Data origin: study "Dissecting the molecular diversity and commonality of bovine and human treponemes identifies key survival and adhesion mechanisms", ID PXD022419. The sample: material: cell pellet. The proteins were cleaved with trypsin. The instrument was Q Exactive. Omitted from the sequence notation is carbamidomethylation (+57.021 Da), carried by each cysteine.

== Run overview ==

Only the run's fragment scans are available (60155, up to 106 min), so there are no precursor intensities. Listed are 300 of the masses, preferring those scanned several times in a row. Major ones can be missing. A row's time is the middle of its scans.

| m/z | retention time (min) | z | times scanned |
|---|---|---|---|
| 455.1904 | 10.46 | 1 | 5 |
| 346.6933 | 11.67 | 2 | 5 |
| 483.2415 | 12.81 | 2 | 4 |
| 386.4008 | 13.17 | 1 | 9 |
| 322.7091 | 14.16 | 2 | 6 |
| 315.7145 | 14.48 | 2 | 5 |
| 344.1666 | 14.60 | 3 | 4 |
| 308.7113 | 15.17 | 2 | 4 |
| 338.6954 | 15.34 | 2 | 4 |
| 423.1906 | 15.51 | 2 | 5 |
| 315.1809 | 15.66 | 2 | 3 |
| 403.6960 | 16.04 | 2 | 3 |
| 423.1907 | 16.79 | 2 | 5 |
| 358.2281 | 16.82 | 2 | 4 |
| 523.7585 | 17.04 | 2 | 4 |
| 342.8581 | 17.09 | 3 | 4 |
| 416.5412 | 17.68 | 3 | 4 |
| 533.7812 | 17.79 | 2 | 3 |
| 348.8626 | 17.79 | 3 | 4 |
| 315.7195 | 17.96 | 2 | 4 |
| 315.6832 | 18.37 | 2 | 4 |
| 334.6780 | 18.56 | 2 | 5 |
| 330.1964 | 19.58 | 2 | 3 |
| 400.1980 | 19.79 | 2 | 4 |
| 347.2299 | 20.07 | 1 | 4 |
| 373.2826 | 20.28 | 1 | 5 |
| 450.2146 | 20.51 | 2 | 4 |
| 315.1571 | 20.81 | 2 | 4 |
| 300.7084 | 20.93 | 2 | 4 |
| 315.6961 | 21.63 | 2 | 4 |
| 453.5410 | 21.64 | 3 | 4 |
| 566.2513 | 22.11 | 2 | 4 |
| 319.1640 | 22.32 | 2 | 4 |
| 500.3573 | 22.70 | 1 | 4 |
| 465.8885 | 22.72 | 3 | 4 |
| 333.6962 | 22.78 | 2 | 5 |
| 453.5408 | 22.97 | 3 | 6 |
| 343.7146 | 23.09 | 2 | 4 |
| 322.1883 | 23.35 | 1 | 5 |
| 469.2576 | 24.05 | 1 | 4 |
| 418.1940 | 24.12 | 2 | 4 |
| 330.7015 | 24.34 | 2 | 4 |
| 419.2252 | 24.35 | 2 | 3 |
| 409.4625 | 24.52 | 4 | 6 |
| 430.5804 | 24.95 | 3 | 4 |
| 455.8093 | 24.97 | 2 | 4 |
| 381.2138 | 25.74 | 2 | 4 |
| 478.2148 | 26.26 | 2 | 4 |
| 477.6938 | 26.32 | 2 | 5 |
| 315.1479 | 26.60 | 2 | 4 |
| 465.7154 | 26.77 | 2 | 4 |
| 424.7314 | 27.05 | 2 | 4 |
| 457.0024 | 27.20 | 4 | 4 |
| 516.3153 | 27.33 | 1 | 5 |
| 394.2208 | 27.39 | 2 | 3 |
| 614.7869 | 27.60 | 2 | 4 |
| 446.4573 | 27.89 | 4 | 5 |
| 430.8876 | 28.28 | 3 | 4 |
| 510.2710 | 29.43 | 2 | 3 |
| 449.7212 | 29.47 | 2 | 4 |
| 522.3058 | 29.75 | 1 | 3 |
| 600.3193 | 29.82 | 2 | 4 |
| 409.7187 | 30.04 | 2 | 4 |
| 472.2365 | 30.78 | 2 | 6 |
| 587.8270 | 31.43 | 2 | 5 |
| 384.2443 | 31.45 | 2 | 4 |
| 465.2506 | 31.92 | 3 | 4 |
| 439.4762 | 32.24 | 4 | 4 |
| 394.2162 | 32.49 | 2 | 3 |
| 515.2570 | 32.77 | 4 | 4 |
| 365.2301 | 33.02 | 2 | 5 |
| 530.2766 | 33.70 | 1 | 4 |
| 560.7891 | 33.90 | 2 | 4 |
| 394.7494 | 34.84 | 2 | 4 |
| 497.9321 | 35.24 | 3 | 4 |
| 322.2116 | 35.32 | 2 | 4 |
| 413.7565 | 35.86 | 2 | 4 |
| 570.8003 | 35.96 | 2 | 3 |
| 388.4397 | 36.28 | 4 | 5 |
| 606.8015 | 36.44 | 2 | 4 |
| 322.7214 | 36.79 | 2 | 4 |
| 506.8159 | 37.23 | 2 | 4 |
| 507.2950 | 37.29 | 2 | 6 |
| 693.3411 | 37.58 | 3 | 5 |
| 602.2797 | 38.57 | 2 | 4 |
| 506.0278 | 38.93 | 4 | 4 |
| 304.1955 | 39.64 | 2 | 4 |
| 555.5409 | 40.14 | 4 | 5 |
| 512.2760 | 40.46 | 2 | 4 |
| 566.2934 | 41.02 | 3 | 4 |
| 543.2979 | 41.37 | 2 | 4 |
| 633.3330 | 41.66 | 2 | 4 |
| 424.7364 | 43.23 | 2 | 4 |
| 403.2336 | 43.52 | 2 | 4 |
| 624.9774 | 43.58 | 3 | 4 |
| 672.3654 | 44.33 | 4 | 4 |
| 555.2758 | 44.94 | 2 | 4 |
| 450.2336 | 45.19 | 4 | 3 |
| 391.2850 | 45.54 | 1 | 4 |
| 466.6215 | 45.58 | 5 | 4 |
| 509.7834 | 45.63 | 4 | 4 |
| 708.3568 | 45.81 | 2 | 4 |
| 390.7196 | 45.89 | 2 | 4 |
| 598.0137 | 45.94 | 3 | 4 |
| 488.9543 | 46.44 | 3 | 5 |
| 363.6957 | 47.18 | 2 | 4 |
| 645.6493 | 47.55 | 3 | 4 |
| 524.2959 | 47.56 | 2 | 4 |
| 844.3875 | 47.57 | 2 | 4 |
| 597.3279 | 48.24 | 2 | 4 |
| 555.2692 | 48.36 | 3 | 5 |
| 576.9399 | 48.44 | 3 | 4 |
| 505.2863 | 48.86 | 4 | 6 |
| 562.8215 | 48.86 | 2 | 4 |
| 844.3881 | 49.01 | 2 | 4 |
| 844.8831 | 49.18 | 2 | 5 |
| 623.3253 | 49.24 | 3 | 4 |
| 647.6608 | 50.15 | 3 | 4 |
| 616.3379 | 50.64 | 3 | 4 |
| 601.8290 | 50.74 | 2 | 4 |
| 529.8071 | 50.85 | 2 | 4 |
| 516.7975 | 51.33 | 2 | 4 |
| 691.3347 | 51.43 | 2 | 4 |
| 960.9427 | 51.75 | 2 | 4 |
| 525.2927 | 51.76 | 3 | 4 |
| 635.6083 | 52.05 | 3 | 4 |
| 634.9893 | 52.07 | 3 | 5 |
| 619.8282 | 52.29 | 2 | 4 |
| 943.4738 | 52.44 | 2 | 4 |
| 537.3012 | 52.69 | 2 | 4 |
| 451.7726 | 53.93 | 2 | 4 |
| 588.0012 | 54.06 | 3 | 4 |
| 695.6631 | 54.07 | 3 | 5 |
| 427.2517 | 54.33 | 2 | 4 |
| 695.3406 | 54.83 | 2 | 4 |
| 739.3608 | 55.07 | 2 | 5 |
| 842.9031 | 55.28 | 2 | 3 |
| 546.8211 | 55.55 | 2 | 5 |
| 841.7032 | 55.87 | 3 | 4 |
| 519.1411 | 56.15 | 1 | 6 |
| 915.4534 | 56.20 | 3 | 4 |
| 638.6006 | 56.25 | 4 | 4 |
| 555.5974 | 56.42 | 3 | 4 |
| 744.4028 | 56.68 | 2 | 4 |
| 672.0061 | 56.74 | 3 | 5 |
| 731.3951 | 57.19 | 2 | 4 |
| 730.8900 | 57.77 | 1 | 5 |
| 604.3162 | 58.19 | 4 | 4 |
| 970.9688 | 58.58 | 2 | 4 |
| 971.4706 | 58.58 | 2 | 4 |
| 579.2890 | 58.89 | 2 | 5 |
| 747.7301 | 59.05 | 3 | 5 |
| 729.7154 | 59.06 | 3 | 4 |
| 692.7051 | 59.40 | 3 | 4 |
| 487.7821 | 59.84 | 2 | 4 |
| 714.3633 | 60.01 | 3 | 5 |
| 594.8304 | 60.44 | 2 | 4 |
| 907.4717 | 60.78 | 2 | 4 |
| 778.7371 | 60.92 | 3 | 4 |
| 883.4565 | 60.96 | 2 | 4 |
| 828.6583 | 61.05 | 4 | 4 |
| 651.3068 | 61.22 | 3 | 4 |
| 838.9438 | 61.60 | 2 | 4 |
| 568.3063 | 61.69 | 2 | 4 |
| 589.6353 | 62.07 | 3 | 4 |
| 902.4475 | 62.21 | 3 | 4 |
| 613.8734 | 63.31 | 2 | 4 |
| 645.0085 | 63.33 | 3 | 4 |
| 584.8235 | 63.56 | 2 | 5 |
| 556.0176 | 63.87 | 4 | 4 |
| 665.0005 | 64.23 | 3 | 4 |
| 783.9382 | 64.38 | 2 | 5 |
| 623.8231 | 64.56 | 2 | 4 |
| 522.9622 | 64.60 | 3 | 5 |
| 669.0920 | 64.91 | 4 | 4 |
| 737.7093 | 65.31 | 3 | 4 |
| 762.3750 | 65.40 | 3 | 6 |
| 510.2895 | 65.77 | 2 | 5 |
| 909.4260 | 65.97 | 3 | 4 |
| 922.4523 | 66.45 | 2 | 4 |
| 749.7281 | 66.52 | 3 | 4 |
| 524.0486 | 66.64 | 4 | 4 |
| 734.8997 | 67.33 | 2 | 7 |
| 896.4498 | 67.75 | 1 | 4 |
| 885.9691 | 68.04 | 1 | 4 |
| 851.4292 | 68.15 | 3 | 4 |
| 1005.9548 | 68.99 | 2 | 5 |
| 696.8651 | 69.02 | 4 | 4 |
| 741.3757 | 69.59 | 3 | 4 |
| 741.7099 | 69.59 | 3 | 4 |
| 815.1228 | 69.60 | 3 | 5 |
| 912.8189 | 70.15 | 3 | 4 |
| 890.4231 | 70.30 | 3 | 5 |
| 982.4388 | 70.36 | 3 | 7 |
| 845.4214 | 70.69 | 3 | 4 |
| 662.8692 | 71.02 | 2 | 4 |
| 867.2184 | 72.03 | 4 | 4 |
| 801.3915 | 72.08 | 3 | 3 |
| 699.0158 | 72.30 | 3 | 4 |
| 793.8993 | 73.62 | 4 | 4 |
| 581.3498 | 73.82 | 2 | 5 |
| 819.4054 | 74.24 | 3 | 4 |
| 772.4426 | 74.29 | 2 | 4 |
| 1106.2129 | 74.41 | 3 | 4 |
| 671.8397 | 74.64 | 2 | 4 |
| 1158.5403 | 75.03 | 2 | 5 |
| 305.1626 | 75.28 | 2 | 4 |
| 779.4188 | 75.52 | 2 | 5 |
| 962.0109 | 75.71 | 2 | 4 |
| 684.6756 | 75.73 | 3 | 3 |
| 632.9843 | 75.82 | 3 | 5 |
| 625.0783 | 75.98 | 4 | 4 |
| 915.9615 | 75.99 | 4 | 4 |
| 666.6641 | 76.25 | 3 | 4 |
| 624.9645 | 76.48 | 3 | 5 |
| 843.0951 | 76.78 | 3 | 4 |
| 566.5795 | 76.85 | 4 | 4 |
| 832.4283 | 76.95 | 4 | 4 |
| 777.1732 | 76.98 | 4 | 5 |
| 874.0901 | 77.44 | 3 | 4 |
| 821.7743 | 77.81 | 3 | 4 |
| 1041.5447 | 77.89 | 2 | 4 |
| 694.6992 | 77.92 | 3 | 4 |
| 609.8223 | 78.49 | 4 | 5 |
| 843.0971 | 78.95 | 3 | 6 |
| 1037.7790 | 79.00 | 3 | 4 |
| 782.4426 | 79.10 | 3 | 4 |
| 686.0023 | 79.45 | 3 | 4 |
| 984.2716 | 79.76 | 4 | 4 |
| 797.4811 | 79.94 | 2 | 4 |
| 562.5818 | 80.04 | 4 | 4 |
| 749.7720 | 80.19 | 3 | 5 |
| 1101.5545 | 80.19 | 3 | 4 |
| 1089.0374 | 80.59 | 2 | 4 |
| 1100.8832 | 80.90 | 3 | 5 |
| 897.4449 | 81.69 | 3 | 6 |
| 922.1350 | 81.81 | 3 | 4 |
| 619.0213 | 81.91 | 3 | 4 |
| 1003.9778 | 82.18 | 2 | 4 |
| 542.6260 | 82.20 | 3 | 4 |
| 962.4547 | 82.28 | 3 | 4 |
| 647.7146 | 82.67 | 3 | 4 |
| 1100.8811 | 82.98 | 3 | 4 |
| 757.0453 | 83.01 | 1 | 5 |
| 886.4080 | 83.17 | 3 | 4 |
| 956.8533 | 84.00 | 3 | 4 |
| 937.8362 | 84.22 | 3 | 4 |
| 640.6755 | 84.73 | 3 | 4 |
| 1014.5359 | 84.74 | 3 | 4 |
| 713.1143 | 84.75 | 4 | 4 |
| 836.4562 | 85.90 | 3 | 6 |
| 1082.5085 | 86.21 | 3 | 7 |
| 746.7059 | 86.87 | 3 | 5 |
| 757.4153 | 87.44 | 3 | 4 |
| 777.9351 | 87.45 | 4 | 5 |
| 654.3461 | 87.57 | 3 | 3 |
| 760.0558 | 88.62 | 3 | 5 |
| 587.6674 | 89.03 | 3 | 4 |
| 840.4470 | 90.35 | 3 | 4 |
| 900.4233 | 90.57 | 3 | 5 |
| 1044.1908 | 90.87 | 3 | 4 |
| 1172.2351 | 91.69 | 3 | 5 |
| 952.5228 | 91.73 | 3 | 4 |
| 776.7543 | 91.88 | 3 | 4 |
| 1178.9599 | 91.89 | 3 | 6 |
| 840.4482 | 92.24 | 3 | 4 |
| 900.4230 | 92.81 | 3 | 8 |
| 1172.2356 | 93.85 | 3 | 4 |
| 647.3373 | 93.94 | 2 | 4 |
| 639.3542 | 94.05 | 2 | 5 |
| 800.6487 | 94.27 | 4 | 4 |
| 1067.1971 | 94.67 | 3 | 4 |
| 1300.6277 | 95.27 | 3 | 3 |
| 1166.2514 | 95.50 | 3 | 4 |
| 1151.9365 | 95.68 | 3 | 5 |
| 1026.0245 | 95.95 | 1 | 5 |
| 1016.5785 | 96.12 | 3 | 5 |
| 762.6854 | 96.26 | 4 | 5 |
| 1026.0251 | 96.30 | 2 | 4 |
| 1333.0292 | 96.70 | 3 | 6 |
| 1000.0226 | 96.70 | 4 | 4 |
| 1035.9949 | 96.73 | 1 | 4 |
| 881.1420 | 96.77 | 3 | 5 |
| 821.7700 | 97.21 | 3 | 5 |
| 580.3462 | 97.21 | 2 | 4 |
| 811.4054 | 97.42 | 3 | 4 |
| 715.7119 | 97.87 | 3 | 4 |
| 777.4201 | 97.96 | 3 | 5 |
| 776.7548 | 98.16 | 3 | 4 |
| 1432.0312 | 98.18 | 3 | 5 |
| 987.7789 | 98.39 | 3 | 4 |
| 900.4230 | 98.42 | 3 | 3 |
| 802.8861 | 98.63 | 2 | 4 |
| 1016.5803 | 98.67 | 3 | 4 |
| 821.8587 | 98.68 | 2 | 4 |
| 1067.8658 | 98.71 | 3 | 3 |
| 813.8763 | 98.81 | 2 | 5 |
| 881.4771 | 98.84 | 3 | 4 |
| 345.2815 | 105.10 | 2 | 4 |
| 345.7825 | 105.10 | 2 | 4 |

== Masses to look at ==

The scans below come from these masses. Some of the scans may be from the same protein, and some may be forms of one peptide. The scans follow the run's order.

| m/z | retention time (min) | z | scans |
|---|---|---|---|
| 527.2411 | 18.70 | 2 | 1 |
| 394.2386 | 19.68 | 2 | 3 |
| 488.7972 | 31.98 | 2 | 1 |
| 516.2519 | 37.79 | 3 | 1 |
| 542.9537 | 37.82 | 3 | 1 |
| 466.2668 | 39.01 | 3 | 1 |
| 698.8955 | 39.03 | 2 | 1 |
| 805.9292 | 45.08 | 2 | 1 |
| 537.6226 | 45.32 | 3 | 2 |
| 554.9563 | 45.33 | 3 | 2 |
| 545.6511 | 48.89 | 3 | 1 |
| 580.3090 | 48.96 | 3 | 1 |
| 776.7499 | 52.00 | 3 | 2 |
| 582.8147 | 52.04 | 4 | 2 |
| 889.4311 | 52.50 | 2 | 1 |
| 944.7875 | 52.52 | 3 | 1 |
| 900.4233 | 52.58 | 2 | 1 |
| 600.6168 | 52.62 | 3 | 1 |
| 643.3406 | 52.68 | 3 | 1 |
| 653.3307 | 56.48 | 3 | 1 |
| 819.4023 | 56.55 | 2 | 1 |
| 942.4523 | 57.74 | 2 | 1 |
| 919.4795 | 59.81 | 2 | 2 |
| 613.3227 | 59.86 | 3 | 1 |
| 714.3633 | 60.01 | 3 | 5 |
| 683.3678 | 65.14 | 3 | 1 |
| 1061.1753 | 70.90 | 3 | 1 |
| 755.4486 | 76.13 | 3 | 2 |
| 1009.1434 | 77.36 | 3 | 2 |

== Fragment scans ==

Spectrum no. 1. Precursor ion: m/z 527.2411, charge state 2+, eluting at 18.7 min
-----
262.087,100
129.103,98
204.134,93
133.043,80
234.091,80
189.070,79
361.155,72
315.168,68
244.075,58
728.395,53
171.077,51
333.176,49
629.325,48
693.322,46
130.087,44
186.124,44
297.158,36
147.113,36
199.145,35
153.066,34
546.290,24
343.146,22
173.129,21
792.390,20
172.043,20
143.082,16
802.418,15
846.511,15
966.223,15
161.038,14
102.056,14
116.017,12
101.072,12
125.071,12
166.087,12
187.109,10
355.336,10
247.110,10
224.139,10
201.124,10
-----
Explained peaks:
y1 +K: 147.113
y2 +G: 204.134
y3 +E: 333.176
y5 +NV: 546.290
y6 +M[+15.9949]: 693.322
y7 +V: 792.390
b2 +CT: 262.087
b3 +V: 361.155
y1-H2O: 129.103
y1-NH3: 130.087
y2-H2O: 186.124
y2-NH3: 187.109
y3-H2O: 315.168
y6-CH4SO: 629.325
y7-CH4SO: 728.395
b2-H2O: 244.075
b3-H2O: 343.146
a1: 133.043
a2: 234.091
TV-CO internal: 173.129
TV internal: 201.124
VM[+15.9949] internal: 247.110
imm E: 102.056
Top candidate: CTVM[+15.9949]NVEGK
Probability: 99%
Could also be: n/a

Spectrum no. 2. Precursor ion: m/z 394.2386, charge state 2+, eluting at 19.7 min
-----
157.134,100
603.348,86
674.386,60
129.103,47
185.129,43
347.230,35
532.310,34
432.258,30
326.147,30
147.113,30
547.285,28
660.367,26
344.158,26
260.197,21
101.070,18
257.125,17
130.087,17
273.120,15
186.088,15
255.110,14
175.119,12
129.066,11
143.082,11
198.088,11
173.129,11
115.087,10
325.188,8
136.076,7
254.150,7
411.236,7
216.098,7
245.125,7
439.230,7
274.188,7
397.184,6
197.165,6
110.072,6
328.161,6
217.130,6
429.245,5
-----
Explained peaks:
y1 +K: 147.113
y2 +I: 260.197
y3 +S: 347.230
y5 +GQ: 532.310
y6 +A: 603.348
y7 +A: 674.386
b2 +LA: 185.129
y1-H2O: 129.103
y1-NH3: 130.087
a2: 157.134
AA-CO internal: 115.087
AG internal: 129.066
AA internal: 143.082
GQ internal: 186.088
QS-H2O internal: 198.088
QS internal: 216.098
GQS-H2O internal: 255.110
AGQ internal: 257.125
GQS internal: 273.120
AAGQ internal: 328.161
AGQS internal: 344.158
imm Q: 101.070
Top candidate: LAAGQSIK
Probability: 99%
Could also be: n/a

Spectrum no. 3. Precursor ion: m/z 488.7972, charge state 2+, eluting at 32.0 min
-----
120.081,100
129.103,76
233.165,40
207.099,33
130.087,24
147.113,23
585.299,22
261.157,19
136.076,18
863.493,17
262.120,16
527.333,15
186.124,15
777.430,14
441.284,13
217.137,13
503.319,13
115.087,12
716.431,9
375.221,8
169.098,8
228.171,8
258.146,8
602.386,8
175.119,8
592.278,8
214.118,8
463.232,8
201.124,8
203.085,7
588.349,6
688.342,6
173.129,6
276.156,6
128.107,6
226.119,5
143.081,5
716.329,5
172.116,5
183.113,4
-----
Explained peaks:
y1 +K: 147.113
y2 +E: 276.156
y3 +V: 375.221
y4 +K: 503.319
y5 +V: 602.386
y6 +N: 716.431
y7 +F: 863.493
b2 +LF: 261.157
y1-H2O: 129.103
y1-NH3: 130.087
y2-H2O: 258.146
a2: 233.165
NV-CO internal: 186.124
NV internal: 214.118
VK internal: 228.171
FN internal: 262.120
NVKV internal: 441.284
imm F: 120.081
Top candidate: LFNVKVEK
Probability: 99%
Could also be: n/a

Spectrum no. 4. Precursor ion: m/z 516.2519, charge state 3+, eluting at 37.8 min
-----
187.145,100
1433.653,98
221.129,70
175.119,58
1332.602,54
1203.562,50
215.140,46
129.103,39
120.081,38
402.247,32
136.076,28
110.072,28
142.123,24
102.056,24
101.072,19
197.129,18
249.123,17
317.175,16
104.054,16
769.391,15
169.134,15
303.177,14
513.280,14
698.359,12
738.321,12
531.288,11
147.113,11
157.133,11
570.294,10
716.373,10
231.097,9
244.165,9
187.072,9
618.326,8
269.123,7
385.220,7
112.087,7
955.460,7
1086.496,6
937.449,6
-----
Explained peaks:
y1 +R: 175.119
y2 +Q: 303.177
y3 +V: 402.247
y4 +E: 531.288
y5 +S: 618.326
y10: 1203.562
y11 +E: 1332.602
y12 +T: 1433.653
b2 +IT: 215.140
y3-NH3: 385.220
y4-H2O: 513.280
b2-H2O: 197.129
a2: 187.145
TE internal: 231.097
imm Q: 101.072
imm E: 102.056
imm R-NH3: 112.087
imm Y: 136.076
Top candidate: ITEIYEGTSEVQR, carrying a sodium ion in place of a proton (+21.982 Da) at an undetermined site
Probability: 90%
Could also be: n/a

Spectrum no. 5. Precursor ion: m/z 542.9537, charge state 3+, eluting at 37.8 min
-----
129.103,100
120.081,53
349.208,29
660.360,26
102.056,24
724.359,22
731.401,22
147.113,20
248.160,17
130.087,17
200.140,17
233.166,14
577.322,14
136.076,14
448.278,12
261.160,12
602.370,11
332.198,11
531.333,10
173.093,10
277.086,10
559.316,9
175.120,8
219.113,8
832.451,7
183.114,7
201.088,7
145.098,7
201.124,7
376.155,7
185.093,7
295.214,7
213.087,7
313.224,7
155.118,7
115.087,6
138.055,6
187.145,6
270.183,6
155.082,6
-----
Explained peaks:
y1 +K: 147.113
y2 +T: 248.160
y3 +T: 349.208
y4 +V: 448.278
y5 +E: 577.322
y6 +M[+15.9949]: 724.359
b2 +AK: 200.140
b3 +L: 313.224
b5 +FA: 531.333
b6 +A: 602.370
b7 +E: 731.401
b8 +T: 832.451
y1-H2O: 129.103
y1-NH3: 130.087
y5-H2O: 559.316
y6-CH4SO: 660.360
b2-NH3: 183.114
b3-H2O: 295.214
TA-CO internal: 145.098
TA-H2O internal: 155.082
TA internal: 173.093
AE internal: 201.088
VT internal: 201.124
FA internal: 219.113
LF-CO internal: 233.166
LF internal: 261.160
M[+15.9949]E internal: 277.086
LFA internal: 332.198
M[+15.9949]EV internal: 376.155
imm E: 102.056
imm F: 120.081
Top candidate: AKLFAAETAM[+15.9949]EVTTK
Probability: 99%
Could also be: n/a

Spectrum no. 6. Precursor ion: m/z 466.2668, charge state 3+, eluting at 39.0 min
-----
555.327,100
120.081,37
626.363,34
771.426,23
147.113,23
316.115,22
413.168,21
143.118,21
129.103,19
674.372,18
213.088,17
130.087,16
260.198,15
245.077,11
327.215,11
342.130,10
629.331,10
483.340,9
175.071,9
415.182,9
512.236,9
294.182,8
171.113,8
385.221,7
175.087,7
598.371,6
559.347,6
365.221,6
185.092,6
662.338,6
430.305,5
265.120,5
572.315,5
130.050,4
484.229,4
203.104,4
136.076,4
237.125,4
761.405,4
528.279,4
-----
Explained peaks:
y1 +K: 147.113
y2 +I: 260.198
y4 +AV: 430.305
y5 +E: 559.347
y6 +D: 674.372
y7 +P: 771.426
b2 +AV: 171.113
b3 +R: 327.215
b5 +LD: 555.327
b6 +A: 626.363
y1-H2O: 129.103
y1-NH3: 130.087
a2: 143.118
a6: 598.371
PD-CO internal: 185.092
PD internal: 213.088
DE internal: 245.077
DEA internal: 316.115
PDE internal: 342.130
RLD internal: 385.221
APDE internal: 413.168
DEAV internal: 415.182
PDEAV internal: 512.236
Top candidate: AVRLDAPDEAVIK
Probability: 99%
Could also be: n/a

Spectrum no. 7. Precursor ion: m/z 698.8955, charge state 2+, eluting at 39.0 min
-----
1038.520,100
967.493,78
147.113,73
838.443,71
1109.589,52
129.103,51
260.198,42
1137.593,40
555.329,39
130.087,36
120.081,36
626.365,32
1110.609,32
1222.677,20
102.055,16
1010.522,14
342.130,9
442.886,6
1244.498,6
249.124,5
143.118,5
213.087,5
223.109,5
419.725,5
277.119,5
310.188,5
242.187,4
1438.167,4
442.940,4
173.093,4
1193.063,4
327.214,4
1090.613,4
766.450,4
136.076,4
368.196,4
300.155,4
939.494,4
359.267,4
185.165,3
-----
The same neutral mass as scan 6, at another charge and at about the same time. Shared peaks include scan 6's b3, b5, b6, y1 and y2.
Explained peaks:
y1 +K: 147.113
y2 +I: 260.198
y3 +V: 359.267
b3 +AVR: 327.214
b5 +LD: 555.329
b6 +A: 626.365
b8 +PD: 838.443
b8²⁺: 419.725
b9 +E: 967.493
b10 +A: 1038.520
b11 +V: 1137.593
y1-H2O: 129.103
y1-NH3: 130.087
y2-H2O: 242.187
b3-NH3: 310.188
a2: 143.118
a9: 939.494
a10: 1010.522
PD internal: 213.087
LDA internal: 300.155
PDE internal: 342.130
imm E: 102.055
Top candidate: AVRLDAPDEAVIK
Probability: 99%
Could also be: n/a

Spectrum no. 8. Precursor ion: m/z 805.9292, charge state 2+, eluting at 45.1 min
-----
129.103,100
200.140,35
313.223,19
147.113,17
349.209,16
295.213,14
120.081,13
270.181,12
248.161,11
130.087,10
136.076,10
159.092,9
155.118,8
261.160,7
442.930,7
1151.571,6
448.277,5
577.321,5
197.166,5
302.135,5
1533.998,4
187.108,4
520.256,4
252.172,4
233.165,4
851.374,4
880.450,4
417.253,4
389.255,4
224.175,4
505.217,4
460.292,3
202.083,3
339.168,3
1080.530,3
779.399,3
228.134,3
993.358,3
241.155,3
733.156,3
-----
Against scan 5, the neutral mass is about 16.00 Da lighter. The peaks in common include that scan's b2, b3, y1, y2, y3, y4 and y5.
Explained peaks:
y1 +K: 147.113
y2 +T: 248.161
y3 +T: 349.209
y4 +V: 448.277
y5 +E: 577.321
y7 +AM: 779.399
y8 +T: 880.450
y10 +AE: 1080.530
y11 +A: 1151.571
b2 +AK: 200.140
b3 +L: 313.223
b4 +F: 460.292
y1-H2O: 129.103
y1-NH3: 130.087
b3-H2O: 295.213
LF-CO internal: 233.165
LF internal: 261.160
AET internal: 302.135
KLF internal: 389.255
imm F: 120.081
Top candidate: AKLFAAETAMEVTTK
Probability: 99%
Could also be: n/a

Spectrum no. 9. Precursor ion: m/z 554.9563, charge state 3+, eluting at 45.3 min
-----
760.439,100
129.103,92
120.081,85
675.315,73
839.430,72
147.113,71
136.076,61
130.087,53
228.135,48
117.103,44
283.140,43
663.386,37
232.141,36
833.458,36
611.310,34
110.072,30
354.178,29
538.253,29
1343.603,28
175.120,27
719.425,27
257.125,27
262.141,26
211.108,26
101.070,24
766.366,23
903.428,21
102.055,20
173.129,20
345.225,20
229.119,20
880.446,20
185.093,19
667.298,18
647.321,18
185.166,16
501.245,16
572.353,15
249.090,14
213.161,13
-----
Explained peaks:
y1 +K: 147.113
y6: 663.386
y7 +P: 760.439
b5: 675.315
b7 +ID: 903.428
y1-H2O: 129.103
y1-NH3: 130.087
b7-CH4SO: 839.430
a5: 647.321
GQA internal: 257.125
PGQ internal: 283.140
PGQA internal: 354.178
PGQAF internal: 501.245
imm Q: 101.070
imm E: 102.055
imm F: 120.081
Top candidate: M[+15.9949]IREEIDPGQAFIK
Probability: 90%
Could also be: n/a

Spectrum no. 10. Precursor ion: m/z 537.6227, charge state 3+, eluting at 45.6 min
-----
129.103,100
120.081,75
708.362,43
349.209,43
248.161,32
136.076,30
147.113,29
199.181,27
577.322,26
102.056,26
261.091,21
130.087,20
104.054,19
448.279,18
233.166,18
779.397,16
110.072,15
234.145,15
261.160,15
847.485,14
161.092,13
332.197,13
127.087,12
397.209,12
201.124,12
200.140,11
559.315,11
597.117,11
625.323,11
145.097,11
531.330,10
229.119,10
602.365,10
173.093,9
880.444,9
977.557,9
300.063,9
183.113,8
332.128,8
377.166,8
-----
The same neutral mass as scan 8, at another charge. Recurring here: that scan's b2, y1, y2, y3, y4, y5, y7 and y8.
Explained peaks:
y1 +K: 147.113
y2 +T: 248.161
y3 +T: 349.209
y4 +V: 448.279
y5 +E: 577.322
y6 +M: 708.362
y7 +A: 779.397
y8 +T: 880.444
b2 +AK: 200.140
b5 +LFA: 531.330
b6 +A: 602.365
y1-H2O: 129.103
y1-NH3: 130.087
y5-H2O: 559.315
b2-NH3: 183.113
TA-CO internal: 145.097
TA internal: 173.093
VT internal: 201.124
EV internal: 229.119
LF-CO internal: 233.166
ME internal: 261.091
LF internal: 261.160
AME internal: 332.128
LFA internal: 332.197
imm E: 102.056
imm M: 104.054
imm F: 120.081
Top candidate: AKLFAAETAMEVTTK
Probability: 99%
Could also be: n/a

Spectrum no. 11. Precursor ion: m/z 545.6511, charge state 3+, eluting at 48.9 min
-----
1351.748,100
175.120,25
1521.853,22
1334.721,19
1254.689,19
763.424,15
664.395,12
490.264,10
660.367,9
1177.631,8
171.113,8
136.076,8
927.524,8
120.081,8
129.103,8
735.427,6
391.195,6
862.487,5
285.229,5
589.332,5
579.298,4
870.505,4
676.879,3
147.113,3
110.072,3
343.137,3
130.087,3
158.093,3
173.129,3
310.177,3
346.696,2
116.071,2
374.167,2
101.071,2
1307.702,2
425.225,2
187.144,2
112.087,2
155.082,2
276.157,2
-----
Explained peaks:
y1 +R: 175.120
y3 +TD: 391.195
y4 +V: 490.264
y5 +V: 589.332
y6 +A: 660.367
y8 +PI: 870.505
y9 +G: 927.524
y12 +GNR: 1254.689
y13 +P: 1351.748
y15 +GL: 1521.853
b2 +LG: 171.113
b9: 862.487
y1-NH3: 158.093
y3-NH3: 374.167
y13-NH3: 1334.721
b14-H2O²⁺: 664.395
PG internal: 155.082
PGNR internal: 425.225
PGNRGP internal: 579.298
imm R-NH3: 112.087
Top candidate: LGLPGNRGPIAVVTDR
Probability: 99%
Could also be: n/a

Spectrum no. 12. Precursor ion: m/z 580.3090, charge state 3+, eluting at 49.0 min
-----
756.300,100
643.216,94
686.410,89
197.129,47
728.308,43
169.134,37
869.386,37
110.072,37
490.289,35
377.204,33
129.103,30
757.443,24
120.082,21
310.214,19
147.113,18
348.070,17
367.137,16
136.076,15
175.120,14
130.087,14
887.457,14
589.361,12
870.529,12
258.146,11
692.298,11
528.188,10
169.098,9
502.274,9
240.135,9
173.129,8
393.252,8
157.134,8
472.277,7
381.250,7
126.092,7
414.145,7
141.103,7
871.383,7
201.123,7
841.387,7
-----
Explained peaks:
y1 +K: 147.113
y3 +TE: 377.204
y4 +L: 490.289
y5 +V: 589.361
y6 +P: 686.410
y7 +A: 757.443
y8 +I: 870.529
b3 +M[+15.9949]EH: 414.145
b4 +N: 528.188
b5 +D: 643.216
b6 +I: 756.300
b7 +I: 869.386
y1-H2O: 129.103
y1-NH3: 130.087
y2-H2O: 258.146
y4-H2O: 472.277
b6-CH4SO: 692.298
a6: 728.308
a7: 841.387
AP-CO internal: 141.103
AP internal: 169.098
PV-CO internal: 169.134
PV internal: 197.129
PVL internal: 310.214
HND internal: 367.137
IAPV internal: 381.250
imm H: 110.072
Top candidate: M[+15.9949]EHNDIIIAPVLTEK
Probability: 99%
Could also be: n/a

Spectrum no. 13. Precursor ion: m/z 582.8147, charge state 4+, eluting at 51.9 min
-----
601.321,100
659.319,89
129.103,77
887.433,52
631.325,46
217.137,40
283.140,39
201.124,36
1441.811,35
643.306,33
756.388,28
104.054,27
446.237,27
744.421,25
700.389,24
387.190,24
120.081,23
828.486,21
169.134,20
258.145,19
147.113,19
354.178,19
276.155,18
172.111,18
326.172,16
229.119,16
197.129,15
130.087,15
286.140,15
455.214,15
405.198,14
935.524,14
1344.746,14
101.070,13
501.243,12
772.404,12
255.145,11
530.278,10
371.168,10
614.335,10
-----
Explained peaks:
y1 +K: 147.113
y2 +E: 276.155
y3 +E: 405.198
y5 +PV: 601.321
y6 +V: 700.389
y7 +K: 828.486
y12: 1344.746
y13 +P: 1441.811
b3²⁺ +MIR: 201.124
b4 +E: 530.278
b5 +E: 659.319
b6 +I: 772.404
b7 +D: 887.433
y1-H2O: 129.103
y1-NH3: 130.087
y2-H2O: 258.145
y3-H2O: 387.190
a2: 217.137
a5: 631.325
VP-CO internal: 169.134
VP internal: 197.129
ID internal: 229.119
PGQ internal: 283.140
IDP internal: 326.172
PGQA internal: 354.178
EIDP internal: 455.214
PGQAF internal: 501.243
PGQAFI internal: 614.335
imm Q: 101.070
imm M: 104.054
imm F: 120.081
Top candidate: MIREEIDPGQAFIKVPVEEK
Probability: 99%
Could also be: n/a

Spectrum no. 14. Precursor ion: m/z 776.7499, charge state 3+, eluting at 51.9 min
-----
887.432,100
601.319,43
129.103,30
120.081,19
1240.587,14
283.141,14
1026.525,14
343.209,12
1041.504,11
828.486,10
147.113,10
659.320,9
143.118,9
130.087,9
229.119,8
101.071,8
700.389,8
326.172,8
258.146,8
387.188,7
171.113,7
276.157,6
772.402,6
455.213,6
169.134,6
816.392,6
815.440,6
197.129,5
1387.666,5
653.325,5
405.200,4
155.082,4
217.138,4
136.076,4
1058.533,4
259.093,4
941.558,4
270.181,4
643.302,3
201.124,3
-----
Same neutral mass as scan 13, at another charge and at about the same time. The peaks in common include that scan's b6, b7, y1, y2, y3, y5, y6 and y7.
Explained peaks:
y1 +K: 147.113
y2 +E: 276.157
y3 +E: 405.200
y5 +PV: 601.319
y6 +V: 700.389
y7 +K: 828.486
y8 +I: 941.558
b3²⁺ +MIR: 201.124
b5 +EE: 659.320
b6 +I: 772.402
b7 +D: 887.432
b9 +PG: 1041.504
b11 +QA: 1240.587
b12 +F: 1387.666
y1-H2O: 129.103
y1-NH3: 130.087
y2-H2O: 258.146
y3-H2O: 387.188
a2: 217.138
PG internal: 155.082
VP-CO internal: 169.134
VP internal: 197.129
ID internal: 229.119
EE internal: 259.093
PGQ internal: 283.141
IDP internal: 326.172
EIDP internal: 455.213
imm Q: 101.071
imm F: 120.081
Top candidate: MIREEIDPGQAFIKVPVEEK
Probability: 99%
Could also be: n/a
Another precursor seems to contribute: GIVEEPIYSGFQSK, 2+, precursor 777.40. Ions: b2 171.113, b3 270.181, y6 653.325, y7 816.392, y9 1026.525

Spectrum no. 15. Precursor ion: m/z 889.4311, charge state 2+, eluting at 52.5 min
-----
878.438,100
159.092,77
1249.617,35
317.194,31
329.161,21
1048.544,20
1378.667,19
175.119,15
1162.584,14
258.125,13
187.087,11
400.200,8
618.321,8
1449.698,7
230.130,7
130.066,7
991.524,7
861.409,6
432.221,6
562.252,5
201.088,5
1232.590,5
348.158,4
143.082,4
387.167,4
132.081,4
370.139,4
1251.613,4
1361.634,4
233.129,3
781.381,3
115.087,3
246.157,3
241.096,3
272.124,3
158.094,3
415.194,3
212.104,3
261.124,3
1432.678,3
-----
Explained peaks:
y1 +R: 175.119
y2 +A: 246.157
y3 +A: 317.194
y4 +D: 432.221
y6 +SV: 618.321
y7 +Y: 781.381
y8 +P: 878.438
y9 +L: 991.524
y10 +G: 1048.544
y11 +N: 1162.584
y12 +S: 1249.617
y13 +E: 1378.667
y14 +A: 1449.698
b2 +AA: 143.082
b3 +W: 329.161
b4 +A: 400.200
y1-NH3: 158.094
y4-NH3: 415.194
y8-NH3: 861.409
y12-NH3: 1232.590
y13-NH3: 1361.634
y14-NH3: 1432.678
a2: 115.087
AE internal: 201.088
AW-CO internal: 230.130
PY-CO internal: 233.129
AW internal: 258.125
PY internal: 261.124
PYS internal: 348.158
WAE internal: 387.167
PYSVD internal: 562.252
imm W: 159.092
Top candidate: AAWAESNGLPYSVDAAR
Probability: 99%
Could also be: n/a

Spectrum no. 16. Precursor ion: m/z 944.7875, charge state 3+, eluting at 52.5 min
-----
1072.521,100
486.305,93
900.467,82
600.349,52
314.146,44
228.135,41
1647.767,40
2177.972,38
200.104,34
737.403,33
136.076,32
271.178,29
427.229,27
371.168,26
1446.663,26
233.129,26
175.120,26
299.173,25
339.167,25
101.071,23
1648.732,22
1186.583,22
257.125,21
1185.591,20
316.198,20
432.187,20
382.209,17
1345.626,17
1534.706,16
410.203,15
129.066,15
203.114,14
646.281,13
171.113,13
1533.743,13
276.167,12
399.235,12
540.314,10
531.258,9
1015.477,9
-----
Explained peaks:
y1 +R: 175.120
y2 +T: 276.167
y4 +PI: 486.305
y5 +N: 600.349
y6 +H: 737.403
y7 +Y: 900.467
y8 +D: 1015.477
y9 +G: 1072.521
y11 +CI: 1345.626
y12 +T: 1446.663
y19: 2177.972
b2 +IG: 171.113
b3 +G: 228.135
b4 +A: 299.173
b5 +Q: 427.229
b6 +I: 540.314
b12: 1185.591
b16: 1647.767
b5-NH3: 410.203
a4: 271.178
a5: 399.235
GA internal: 129.066
AQ internal: 200.104
GAQ internal: 257.125
GGAQ internal: 314.146
PYGN internal: 432.187
PYGNV internal: 531.258
imm Q: 101.071
imm Y: 136.076
Top candidate: IGGAQIDPYGNVNSTCIGDYHNPITR
Probability: 99%
Could also be: n/a

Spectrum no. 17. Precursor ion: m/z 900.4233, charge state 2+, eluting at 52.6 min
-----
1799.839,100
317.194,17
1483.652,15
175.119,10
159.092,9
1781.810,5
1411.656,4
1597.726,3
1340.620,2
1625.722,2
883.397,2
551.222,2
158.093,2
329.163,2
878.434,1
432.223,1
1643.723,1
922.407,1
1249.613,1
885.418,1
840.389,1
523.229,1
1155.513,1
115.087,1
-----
Explained peaks:
y1 +R: 175.119
y3 +AA: 317.194
y4 +D: 432.223
y8: 878.434
y12: 1249.613
b3 +AAW: 329.163
b5 +AE[+21.9819]: 551.222
b9: 922.407
b14: 1483.652
b16 +AA: 1625.722
y1-NH3: 158.093
a2: 115.087
a5: 523.229
a16: 1597.726
precursor: 1799.839
imm W: 159.092
Top candidate: AAWAESNGLPYSVDAAR plus a sodium ion in place of a proton (+21.982 Da), site not determined
Probability: 40%
Could also be: n/a

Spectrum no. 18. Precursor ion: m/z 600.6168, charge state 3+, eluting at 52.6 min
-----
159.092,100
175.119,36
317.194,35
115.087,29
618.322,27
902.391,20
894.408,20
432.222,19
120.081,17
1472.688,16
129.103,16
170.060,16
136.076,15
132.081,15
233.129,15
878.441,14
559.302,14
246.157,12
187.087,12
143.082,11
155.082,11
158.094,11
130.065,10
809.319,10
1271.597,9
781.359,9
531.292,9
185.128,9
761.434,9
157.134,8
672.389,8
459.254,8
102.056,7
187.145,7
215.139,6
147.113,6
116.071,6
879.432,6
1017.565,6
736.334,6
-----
Compared with scan 15, the neutral mass is about 21.98 Da heavier. The peaks in common include scan 15's b2, y1, y2, y3, y4, y6 and y8.
Explained peaks:
y1 +R: 175.119
y2 +A: 246.157
y3 +A: 317.194
y4 +D: 432.222
y5 +V: 531.292
y6 +S: 618.322
y8 +PY: 878.441
b2 +AA: 143.082
b8: 809.319
y1-NH3: 158.094
a2: 115.087
imm Y: 136.076
imm W: 159.092
Top candidate: AAWAESNGLPYSVDAAR and a sodium ion in place of a proton (+21.982 Da), position not fixed by the fragments
Probability: 90%
Could also be: n/a

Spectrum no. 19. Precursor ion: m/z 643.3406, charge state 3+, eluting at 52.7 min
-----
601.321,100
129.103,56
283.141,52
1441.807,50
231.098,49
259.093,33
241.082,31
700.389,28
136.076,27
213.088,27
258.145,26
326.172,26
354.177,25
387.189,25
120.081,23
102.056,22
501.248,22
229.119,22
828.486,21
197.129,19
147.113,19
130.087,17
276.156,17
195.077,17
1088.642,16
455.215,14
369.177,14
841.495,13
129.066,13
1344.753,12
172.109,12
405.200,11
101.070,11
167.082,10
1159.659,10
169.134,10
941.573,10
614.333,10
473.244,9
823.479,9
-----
Relative to scan 14, the neutral mass is about 400.23 Da lighter. Shared peaks include scan 14's y1, y2, y3, y5, y6, y7 and y8. Moved by the same mass: that scan's b5 to 259.093 (b2 here).
Explained peaks:
y1 +K: 147.113
y2 +E: 276.156
y3 +E: 405.200
y5 +PV: 601.321
y6 +V: 700.389
y7 +K: 828.486
y8 +I: 941.573
y9 +F: 1088.642
y12 +GQA: 1344.753
y13 +P: 1441.807
b2 +EE: 259.093
y1-H2O: 129.103
y1-NH3: 130.087
y2-H2O: 258.145
y3-H2O: 387.189
b2-H2O: 241.082
a1: 102.056
a2: 231.098
VP-CO internal: 169.134
VP internal: 197.129
DP internal: 213.088
ID internal: 229.119
PGQ internal: 283.141
IDP internal: 326.172
PGQA internal: 354.177
EIDP internal: 455.215
PGQAF internal: 501.248
PGQAFI internal: 614.333
imm Q: 101.070
imm F: 120.081
Top candidate: EEIDPGQAFIKVPVEEK
Probability: 99%
Could also be: n/a

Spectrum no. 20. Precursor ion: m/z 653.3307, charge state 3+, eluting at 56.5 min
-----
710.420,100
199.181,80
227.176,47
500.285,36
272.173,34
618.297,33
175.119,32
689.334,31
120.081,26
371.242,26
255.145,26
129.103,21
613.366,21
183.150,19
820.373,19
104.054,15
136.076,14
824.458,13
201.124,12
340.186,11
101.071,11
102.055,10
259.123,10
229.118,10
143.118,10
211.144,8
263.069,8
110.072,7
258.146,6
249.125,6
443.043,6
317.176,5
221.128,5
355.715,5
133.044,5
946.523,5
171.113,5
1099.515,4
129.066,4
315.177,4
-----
Explained peaks:
y1 +R: 175.119
y2 +P: 272.173
y3 +V: 371.242
y4 +E: 500.285
y5 +I: 613.366
y6 +P: 710.420
y6²⁺: 355.715
y7 +N: 824.458
y9 +DC: 1099.515
b2 +LI: 227.176
y2-NH3: 255.145
a2: 199.181
GL-CO internal: 143.118
GL internal: 171.113
PI-CO internal: 183.150
VE-CO internal: 201.124
PI internal: 211.144
VE internal: 229.118
SGL internal: 258.146
M[+15.9949]D internal: 263.069
PIE internal: 340.186
imm E: 102.055
imm M: 104.054
imm C(cam): 133.044
Top candidate: LIVESGLM[+15.9949]DCNPIEVPR
Probability: 99%
Could also be: n/a

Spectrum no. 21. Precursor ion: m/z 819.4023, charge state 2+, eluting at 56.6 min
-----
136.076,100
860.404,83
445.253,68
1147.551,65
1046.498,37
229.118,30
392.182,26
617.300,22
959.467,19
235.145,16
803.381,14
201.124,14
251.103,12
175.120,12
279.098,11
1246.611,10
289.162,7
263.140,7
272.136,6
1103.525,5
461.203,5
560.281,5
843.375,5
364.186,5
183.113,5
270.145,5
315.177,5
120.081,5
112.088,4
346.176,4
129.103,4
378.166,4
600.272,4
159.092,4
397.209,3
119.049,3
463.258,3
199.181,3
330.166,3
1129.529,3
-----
Explained peaks:
y1 +R: 175.120
y3 +GG: 289.162
y5 +GV: 445.253
y6 +D: 560.281
y7 +G: 617.300
y8 +W: 803.381
y9 +G: 860.404
y10 +V: 959.467
y11 +S: 1046.498
y12 +T: 1147.551
y13 +V: 1246.611
b2 +ID: 229.118
b3 +Y: 392.182
y3-NH3: 272.136
y7-NH3: 600.272
y9-NH3: 843.375
y12-H2O: 1129.529
a2: 201.124
a3: 364.186
YV-CO internal: 235.145
DY-CO internal: 251.103
YV internal: 263.140
DY internal: 279.098
DYV internal: 378.166
imm R-NH3: 112.088
imm Y: 136.076
imm W: 159.092
Top candidate: IDYVTSVGWGDGVGGR
Probability: 99%
Could also be: n/a

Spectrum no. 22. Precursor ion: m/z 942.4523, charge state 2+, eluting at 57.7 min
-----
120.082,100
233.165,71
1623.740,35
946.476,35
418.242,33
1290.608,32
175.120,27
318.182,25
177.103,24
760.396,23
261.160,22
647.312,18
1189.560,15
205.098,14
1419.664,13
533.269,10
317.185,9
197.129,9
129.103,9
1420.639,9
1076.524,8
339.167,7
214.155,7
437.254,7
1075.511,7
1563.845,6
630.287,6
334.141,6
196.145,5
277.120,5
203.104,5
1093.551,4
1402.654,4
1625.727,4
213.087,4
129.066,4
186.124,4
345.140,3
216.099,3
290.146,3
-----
Explained peaks:
y1 +R: 175.120
y2 +D: 290.146
y3 +K: 418.242
y4 +D: 533.269
y5 +N: 647.312
y6 +L: 760.396
y7 +W: 946.476
y8 +E: 1075.511
y9 +N: 1189.560
y10 +T: 1290.608
y11 +E: 1419.664
y13 +GF: 1623.740
b2 +FI: 261.160
b3 +G: 318.182
y5-NH3: 630.287
a2: 233.165
GF-CO internal: 177.103
GF internal: 205.098
TN internal: 216.099
FE internal: 277.120
GFE internal: 334.141
ETN internal: 345.140
imm F: 120.082
Top candidate: FIGFETNEWLNDKDR
Probability: 99%
Could also be: n/a

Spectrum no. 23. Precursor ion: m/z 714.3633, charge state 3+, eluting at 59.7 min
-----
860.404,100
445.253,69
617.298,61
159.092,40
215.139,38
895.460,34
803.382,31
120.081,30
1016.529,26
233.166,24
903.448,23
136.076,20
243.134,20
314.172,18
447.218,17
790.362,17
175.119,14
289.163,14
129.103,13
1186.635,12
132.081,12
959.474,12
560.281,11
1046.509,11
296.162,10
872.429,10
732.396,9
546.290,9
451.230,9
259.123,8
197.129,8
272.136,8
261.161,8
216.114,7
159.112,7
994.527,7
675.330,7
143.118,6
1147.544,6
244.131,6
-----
Relative to scan 21, the neutral mass is about 503.28 Da heavier. The peaks in common include scan 21's y5, y6, y7, y8, y9, y10, y11 and y12. Moved by the same mass: scan 21's b2 to 732.396 (b6 here), b3 to 895.460 (b7 here).
Explained peaks:
y1 +R: 175.119
y3 +GG: 289.163
y5 +GV: 445.253
y6 +D: 560.281
y7 +G: 617.298
y8 +W: 803.382
y9 +G: 860.404
y10 +V: 959.474
y11 +S: 1046.509
y12 +T: 1147.544
b2 +FI: 261.161
b6: 732.396
b7 +Y: 895.460
b8 +V: 994.527
y3-NH3: 272.136
b4-NH3²⁺: 244.131
a2: 233.166
imm F: 120.081
imm Y: 136.076
imm W: 159.092
Top candidate: FIDKIDYVTSVGWGDGVGGR
Probability: 99%
Could also be: n/a
Another precursor seems to contribute: EIAVLLDEVGGADK, 2+, precursor 714.89. Ions: b2 243.134, b3 314.172, y6 546.290, y7 675.330, y8 790.362, y9 903.448, y10 1016.529, y12 1186.635

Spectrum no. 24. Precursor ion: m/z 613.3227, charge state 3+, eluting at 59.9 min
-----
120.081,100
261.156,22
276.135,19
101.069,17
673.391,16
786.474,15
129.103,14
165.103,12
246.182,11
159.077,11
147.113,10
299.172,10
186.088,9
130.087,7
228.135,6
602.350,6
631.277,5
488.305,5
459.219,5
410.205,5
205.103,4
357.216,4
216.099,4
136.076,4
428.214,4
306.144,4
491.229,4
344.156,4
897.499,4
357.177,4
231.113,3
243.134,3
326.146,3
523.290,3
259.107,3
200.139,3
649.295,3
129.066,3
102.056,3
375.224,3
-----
Explained peaks:
y1 +K: 147.113
y2 +V: 246.182
y3 +E: 375.224
y4 +L: 488.305
y5 +N: 602.350
y6 +A: 673.391
y7 +L: 786.474
b2 +SA: 159.077
b3 +F: 306.144
b6 +QNT: 649.295
y1-H2O: 129.103
y1-NH3: 130.087
y3-H2O: 357.216
y8-NH3: 897.499
b6-H2O: 631.277
AN internal: 186.088
NL-CO internal: 200.139
NT internal: 216.099
NL internal: 228.135
LE internal: 243.134
FQ internal: 276.135
LAN internal: 299.172
QNT-H2O internal: 326.146
QNT internal: 344.156
NLE internal: 357.177
ANLE internal: 428.214
FQNT internal: 491.229
imm E: 102.056
imm F: 120.081
Top candidate: SAFQNTQFQLANLEVK
Probability: 99%
Could also be: n/a

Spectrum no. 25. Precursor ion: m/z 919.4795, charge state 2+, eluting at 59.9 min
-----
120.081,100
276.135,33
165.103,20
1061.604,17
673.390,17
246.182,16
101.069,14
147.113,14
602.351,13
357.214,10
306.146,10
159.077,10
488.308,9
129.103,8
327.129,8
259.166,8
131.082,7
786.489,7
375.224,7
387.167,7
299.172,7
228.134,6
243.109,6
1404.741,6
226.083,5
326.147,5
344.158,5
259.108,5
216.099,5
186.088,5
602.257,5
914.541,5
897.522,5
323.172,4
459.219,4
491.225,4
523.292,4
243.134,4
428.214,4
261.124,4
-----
The same neutral mass as scan 24, in a different charge state and at about the same time. The peaks in common include that scan's b2, b3, y1, y2, y3, y4, y5 and y6.
Explained peaks:
y1 +K: 147.113
y2 +V: 246.182
y3 +E: 375.224
y4 +L: 488.308
y5 +N: 602.351
y6 +A: 673.390
y8 +QL: 914.541
y9 +F: 1061.604
y12 +NTQ: 1404.741
b2 +SA: 159.077
b3 +F: 306.146
y1-H2O: 129.103
y3-H2O: 357.214
a2: 131.082
AN internal: 186.088
NT internal: 216.099
NL internal: 228.134
QN internal: 243.109
LE internal: 243.134
FQ internal: 276.135
LAN internal: 299.172
QNT-H2O internal: 326.147
QNT internal: 344.158
ANLE internal: 428.214
FQNT internal: 491.225
imm F: 120.081
Top candidate: SAFQNTQFQLANLEVK
Probability: 99%
Could also be: n/a

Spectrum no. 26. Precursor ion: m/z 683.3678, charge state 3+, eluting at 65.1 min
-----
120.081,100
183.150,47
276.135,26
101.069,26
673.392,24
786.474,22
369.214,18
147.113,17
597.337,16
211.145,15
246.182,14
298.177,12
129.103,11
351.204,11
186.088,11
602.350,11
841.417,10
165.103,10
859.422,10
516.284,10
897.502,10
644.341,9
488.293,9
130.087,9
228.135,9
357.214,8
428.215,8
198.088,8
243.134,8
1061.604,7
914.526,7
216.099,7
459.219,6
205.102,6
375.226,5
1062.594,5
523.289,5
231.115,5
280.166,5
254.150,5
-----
Against scan 24, the neutral mass is about 210.14 Da heavier. The peaks in common include that scan's y1, y2, y3, y5, y6 and y7. Moved by the same mass: that scan's b2 to 369.214 (b4 here), b3 to 516.284 (b5 here).
Explained peaks:
y1 +K: 147.113
y2 +V: 246.182
y3 +E: 375.226
y5 +NL: 602.350
y6 +A: 673.392
y7 +L: 786.474
y8 +Q: 914.526
y9 +F: 1061.604
b2 +PI: 211.145
b3 +S: 298.177
b4 +A: 369.214
b5 +F: 516.284
b6 +Q: 644.341
y1-H2O: 129.103
y1-NH3: 130.087
y3-H2O: 357.214
y8-NH3: 897.502
b3-H2O: 280.166
b4-H2O: 351.204
b8-H2O: 841.417
a2: 183.150
AN internal: 186.088
NT-H2O internal: 198.088
NT internal: 216.099
NL internal: 228.135
LE internal: 243.134
FQ internal: 276.135
ANLE internal: 428.215
imm F: 120.081
Top candidate: PISAFQNTQFQLANLEVK
Probability: 99%
Could also be: n/a

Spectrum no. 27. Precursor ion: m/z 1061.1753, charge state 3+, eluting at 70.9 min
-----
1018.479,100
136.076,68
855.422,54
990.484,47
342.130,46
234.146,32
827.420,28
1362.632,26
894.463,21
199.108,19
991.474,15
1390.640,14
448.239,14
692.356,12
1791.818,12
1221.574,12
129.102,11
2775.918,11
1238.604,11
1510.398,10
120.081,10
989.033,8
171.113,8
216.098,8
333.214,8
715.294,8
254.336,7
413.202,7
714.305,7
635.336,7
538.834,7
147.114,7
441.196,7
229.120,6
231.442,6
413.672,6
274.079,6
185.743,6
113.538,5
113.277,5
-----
Explained peaks:
y1 +K: 147.114
y2 +S: 234.146
y3 +V: 333.214
y4 +D: 448.239
y8: 894.463
y11 +ENT: 1238.604
b5: 635.336
b6 +G: 692.356
b7 +Y: 855.422
b8 +Y: 1018.479
b12: 1390.640
y1-H2O: 129.102
y11-NH3: 1221.574
a8: 990.484
PT-CO internal: 171.113
PT internal: 199.108
NT internal: 216.098
LD internal: 229.120
PED internal: 342.130
imm F: 120.081
imm Y: 136.076
Top candidate: RMYLAGYYPTSSPEDVLENTGFELDVSK
Probability: 90%
Could also be: n/a

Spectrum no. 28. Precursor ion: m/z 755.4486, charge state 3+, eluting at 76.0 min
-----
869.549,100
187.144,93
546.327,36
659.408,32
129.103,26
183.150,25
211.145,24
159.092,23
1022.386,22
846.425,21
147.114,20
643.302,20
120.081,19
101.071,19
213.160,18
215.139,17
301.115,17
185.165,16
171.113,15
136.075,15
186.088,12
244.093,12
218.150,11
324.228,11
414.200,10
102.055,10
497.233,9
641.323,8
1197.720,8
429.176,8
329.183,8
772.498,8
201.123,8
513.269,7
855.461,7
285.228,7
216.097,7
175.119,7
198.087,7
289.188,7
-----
Explained peaks:
y1 +K: 147.114
y2 +A: 218.150
y6: 546.327
y7 +I: 659.408
y8 +L: 772.498
y9 +P: 869.549
y13: 1197.720
b2 +TI: 215.139
b6: 643.302
b8 +IV: 855.461
y1-H2O: 129.103
y2-NH3: 201.123
b5-H2O: 497.233
a2: 187.144
GL internal: 171.113
LP-CO internal: 183.150
IV-CO internal: 185.165
GQ internal: 186.088
GTG-H2O internal: 198.087
LP internal: 211.145
IV internal: 213.160
GTG internal: 216.097
QD internal: 244.093
QDG internal: 301.115
LPL internal: 324.228
GTGL internal: 329.183
IQDG internal: 414.200
QDGQ internal: 429.176
imm Q: 101.071
Top candidate: TIQDGQIVIVGTGLPLIGASLAK
Probability: 90%
Could also be: n/a

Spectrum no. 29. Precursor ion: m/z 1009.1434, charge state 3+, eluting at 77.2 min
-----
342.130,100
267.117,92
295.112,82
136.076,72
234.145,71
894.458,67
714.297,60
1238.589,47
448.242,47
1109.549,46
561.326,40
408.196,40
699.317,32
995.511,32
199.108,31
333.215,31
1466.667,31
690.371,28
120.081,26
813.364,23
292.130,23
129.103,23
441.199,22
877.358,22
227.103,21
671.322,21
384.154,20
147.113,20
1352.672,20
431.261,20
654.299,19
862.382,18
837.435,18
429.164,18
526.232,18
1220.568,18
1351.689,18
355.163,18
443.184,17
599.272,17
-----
Against scan 27, this peptide measures about 156.10 Da lighter. The peaks in common include that scan's y1, y2, y3, y4, y8 and y11. Moved by the same mass: scan 27's b7 to 699.317 (b6 here), b8 to 862.382 (b7 here).
Explained peaks:
y1 +K: 147.113
y2 +S: 234.145
y3 +V: 333.215
y4 +D: 448.242
y5 +L: 561.326
y6 +E: 690.371
y7 +F: 837.435
y8 +G: 894.458
y9 +T: 995.511
y10 +N: 1109.549
y11 +E: 1238.589
y12 +L: 1351.689
b2 +MY: 295.112
b3 +L: 408.196
b6 +AGY: 699.317
b7 +Y: 862.382
y1-H2O: 129.103
a2: 267.117
a6: 671.322
PT internal: 199.108
PE internal: 227.103
AGY internal: 292.130
PED internal: 342.130
GYY internal: 384.154
SPED internal: 429.164
PEDV internal: 441.199
PTSSPE internal: 599.272
imm F: 120.081
imm Y: 136.076
Top candidate: MYLAGYYPTSSPEDVLENTGFELDVSK
Probability: 99%
Could also be: n/a

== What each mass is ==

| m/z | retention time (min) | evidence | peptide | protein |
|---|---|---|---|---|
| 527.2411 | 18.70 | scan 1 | CTVM[+15.9949]NVEGK | rplW |
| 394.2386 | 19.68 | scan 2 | LAAGQSIK | rplW |
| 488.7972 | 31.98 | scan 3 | LFNVKVEK | rplW |
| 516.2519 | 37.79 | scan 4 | ITEIYEGTSEVQR plus a sodium ion in place of a proton (+21.982 Da), site not determined | bcd |
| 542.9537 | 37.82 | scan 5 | AKLFAAETAM[+15.9949]EVTTK | bcd |
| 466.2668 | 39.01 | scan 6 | AVRLDAPDEAVIK | gctB |
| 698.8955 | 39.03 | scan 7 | AVRLDAPDEAVIK | gctB |
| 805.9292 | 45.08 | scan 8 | AKLFAAETAMEVTTK | bcd |
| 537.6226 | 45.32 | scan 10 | AKLFAAETAMEVTTK | bcd |
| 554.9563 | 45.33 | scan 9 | M[+15.9949]IREEIDPGQAFIK | gctB |
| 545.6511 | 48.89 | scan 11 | LGLPGNRGPIAVVTDR | gctB |
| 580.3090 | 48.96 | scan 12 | M[+15.9949]EHNDIIIAPVLTEK | rplW |
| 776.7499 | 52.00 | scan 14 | MIREEIDPGQAFIKVPVEEK | gctB |
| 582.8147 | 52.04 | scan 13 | MIREEIDPGQAFIKVPVEEK | gctB |
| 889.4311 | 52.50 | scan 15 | AAWAESNGLPYSVDAAR | bcd |
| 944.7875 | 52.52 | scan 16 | IGGAQIDPYGNVNSTCIGDYHNPITR | gctB |
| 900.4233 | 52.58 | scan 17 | AAWAESNGLPYSVDAAR with a sodium ion in place of a proton (+21.982 Da); the site is not settled (only a guess) | bcd, if the peptide is right |
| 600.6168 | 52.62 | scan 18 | AAWAESNGLPYSVDAAR and a sodium ion in place of a proton (+21.982 Da), position not fixed by the fragments | bcd |
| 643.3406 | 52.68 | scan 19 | EEIDPGQAFIKVPVEEK | gctB |
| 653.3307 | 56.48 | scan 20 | LIVESGLM[+15.9949]DCNPIEVPR | gctB |
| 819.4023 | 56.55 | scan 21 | IDYVTSVGWGDGVGGR | gctB |
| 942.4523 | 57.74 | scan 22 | FIGFETNEWLNDKDR | gctB |
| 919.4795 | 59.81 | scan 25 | SAFQNTQFQLANLEVK | bcd |
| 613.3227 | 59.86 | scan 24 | SAFQNTQFQLANLEVK | bcd |
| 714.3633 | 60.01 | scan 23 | FIDKIDYVTSVGWGDGVGGR | gctB |
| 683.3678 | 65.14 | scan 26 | PISAFQNTQFQLANLEVK | bcd |
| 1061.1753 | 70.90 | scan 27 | RMYLAGYYPTSSPEDVLENTGFELDVSK | gctB |
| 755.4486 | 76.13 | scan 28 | TIQDGQIVIVGTGLPLIGASLAK | gctB |
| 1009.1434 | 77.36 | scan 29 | MYLAGYYPTSSPEDVLENTGFELDVSK | gctB |

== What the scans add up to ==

- Scans 1, 2, 3 and 12: 4 peptides of Large ribosomal subunit protein uL23 (rplW, A0A0B7GX70, Treponema phagedenis). These scans cover residues 1-15, 45-61 and 82-89 of its 94 residues.
- Scans 4, 5, 8, 10, 15, 18, 24, 25 and 26: 5 peptides of Cyclohex-1-ene-1-carbonyl-CoA dehydrogenase (bcd, A0A0B7GY05, Treponema phagedenis). These scans cover residues 276-293, 304-335 and 360-372 of its 381 residues. Scan 17 may belong here too.
- Scans 6, 7, 9, 11, 13, 14, 16, 19, 20, 21, 22, 23, 27, 28 and 29: 13 peptides of CoA-transferase subunit beta (gctB, A0A0B7GUQ3, Treponema phagedenis). These scans cover residues 20-42, 51-67, 87-101, 106-131, 158-177, 180-195 and 206-266 of its 266 residues.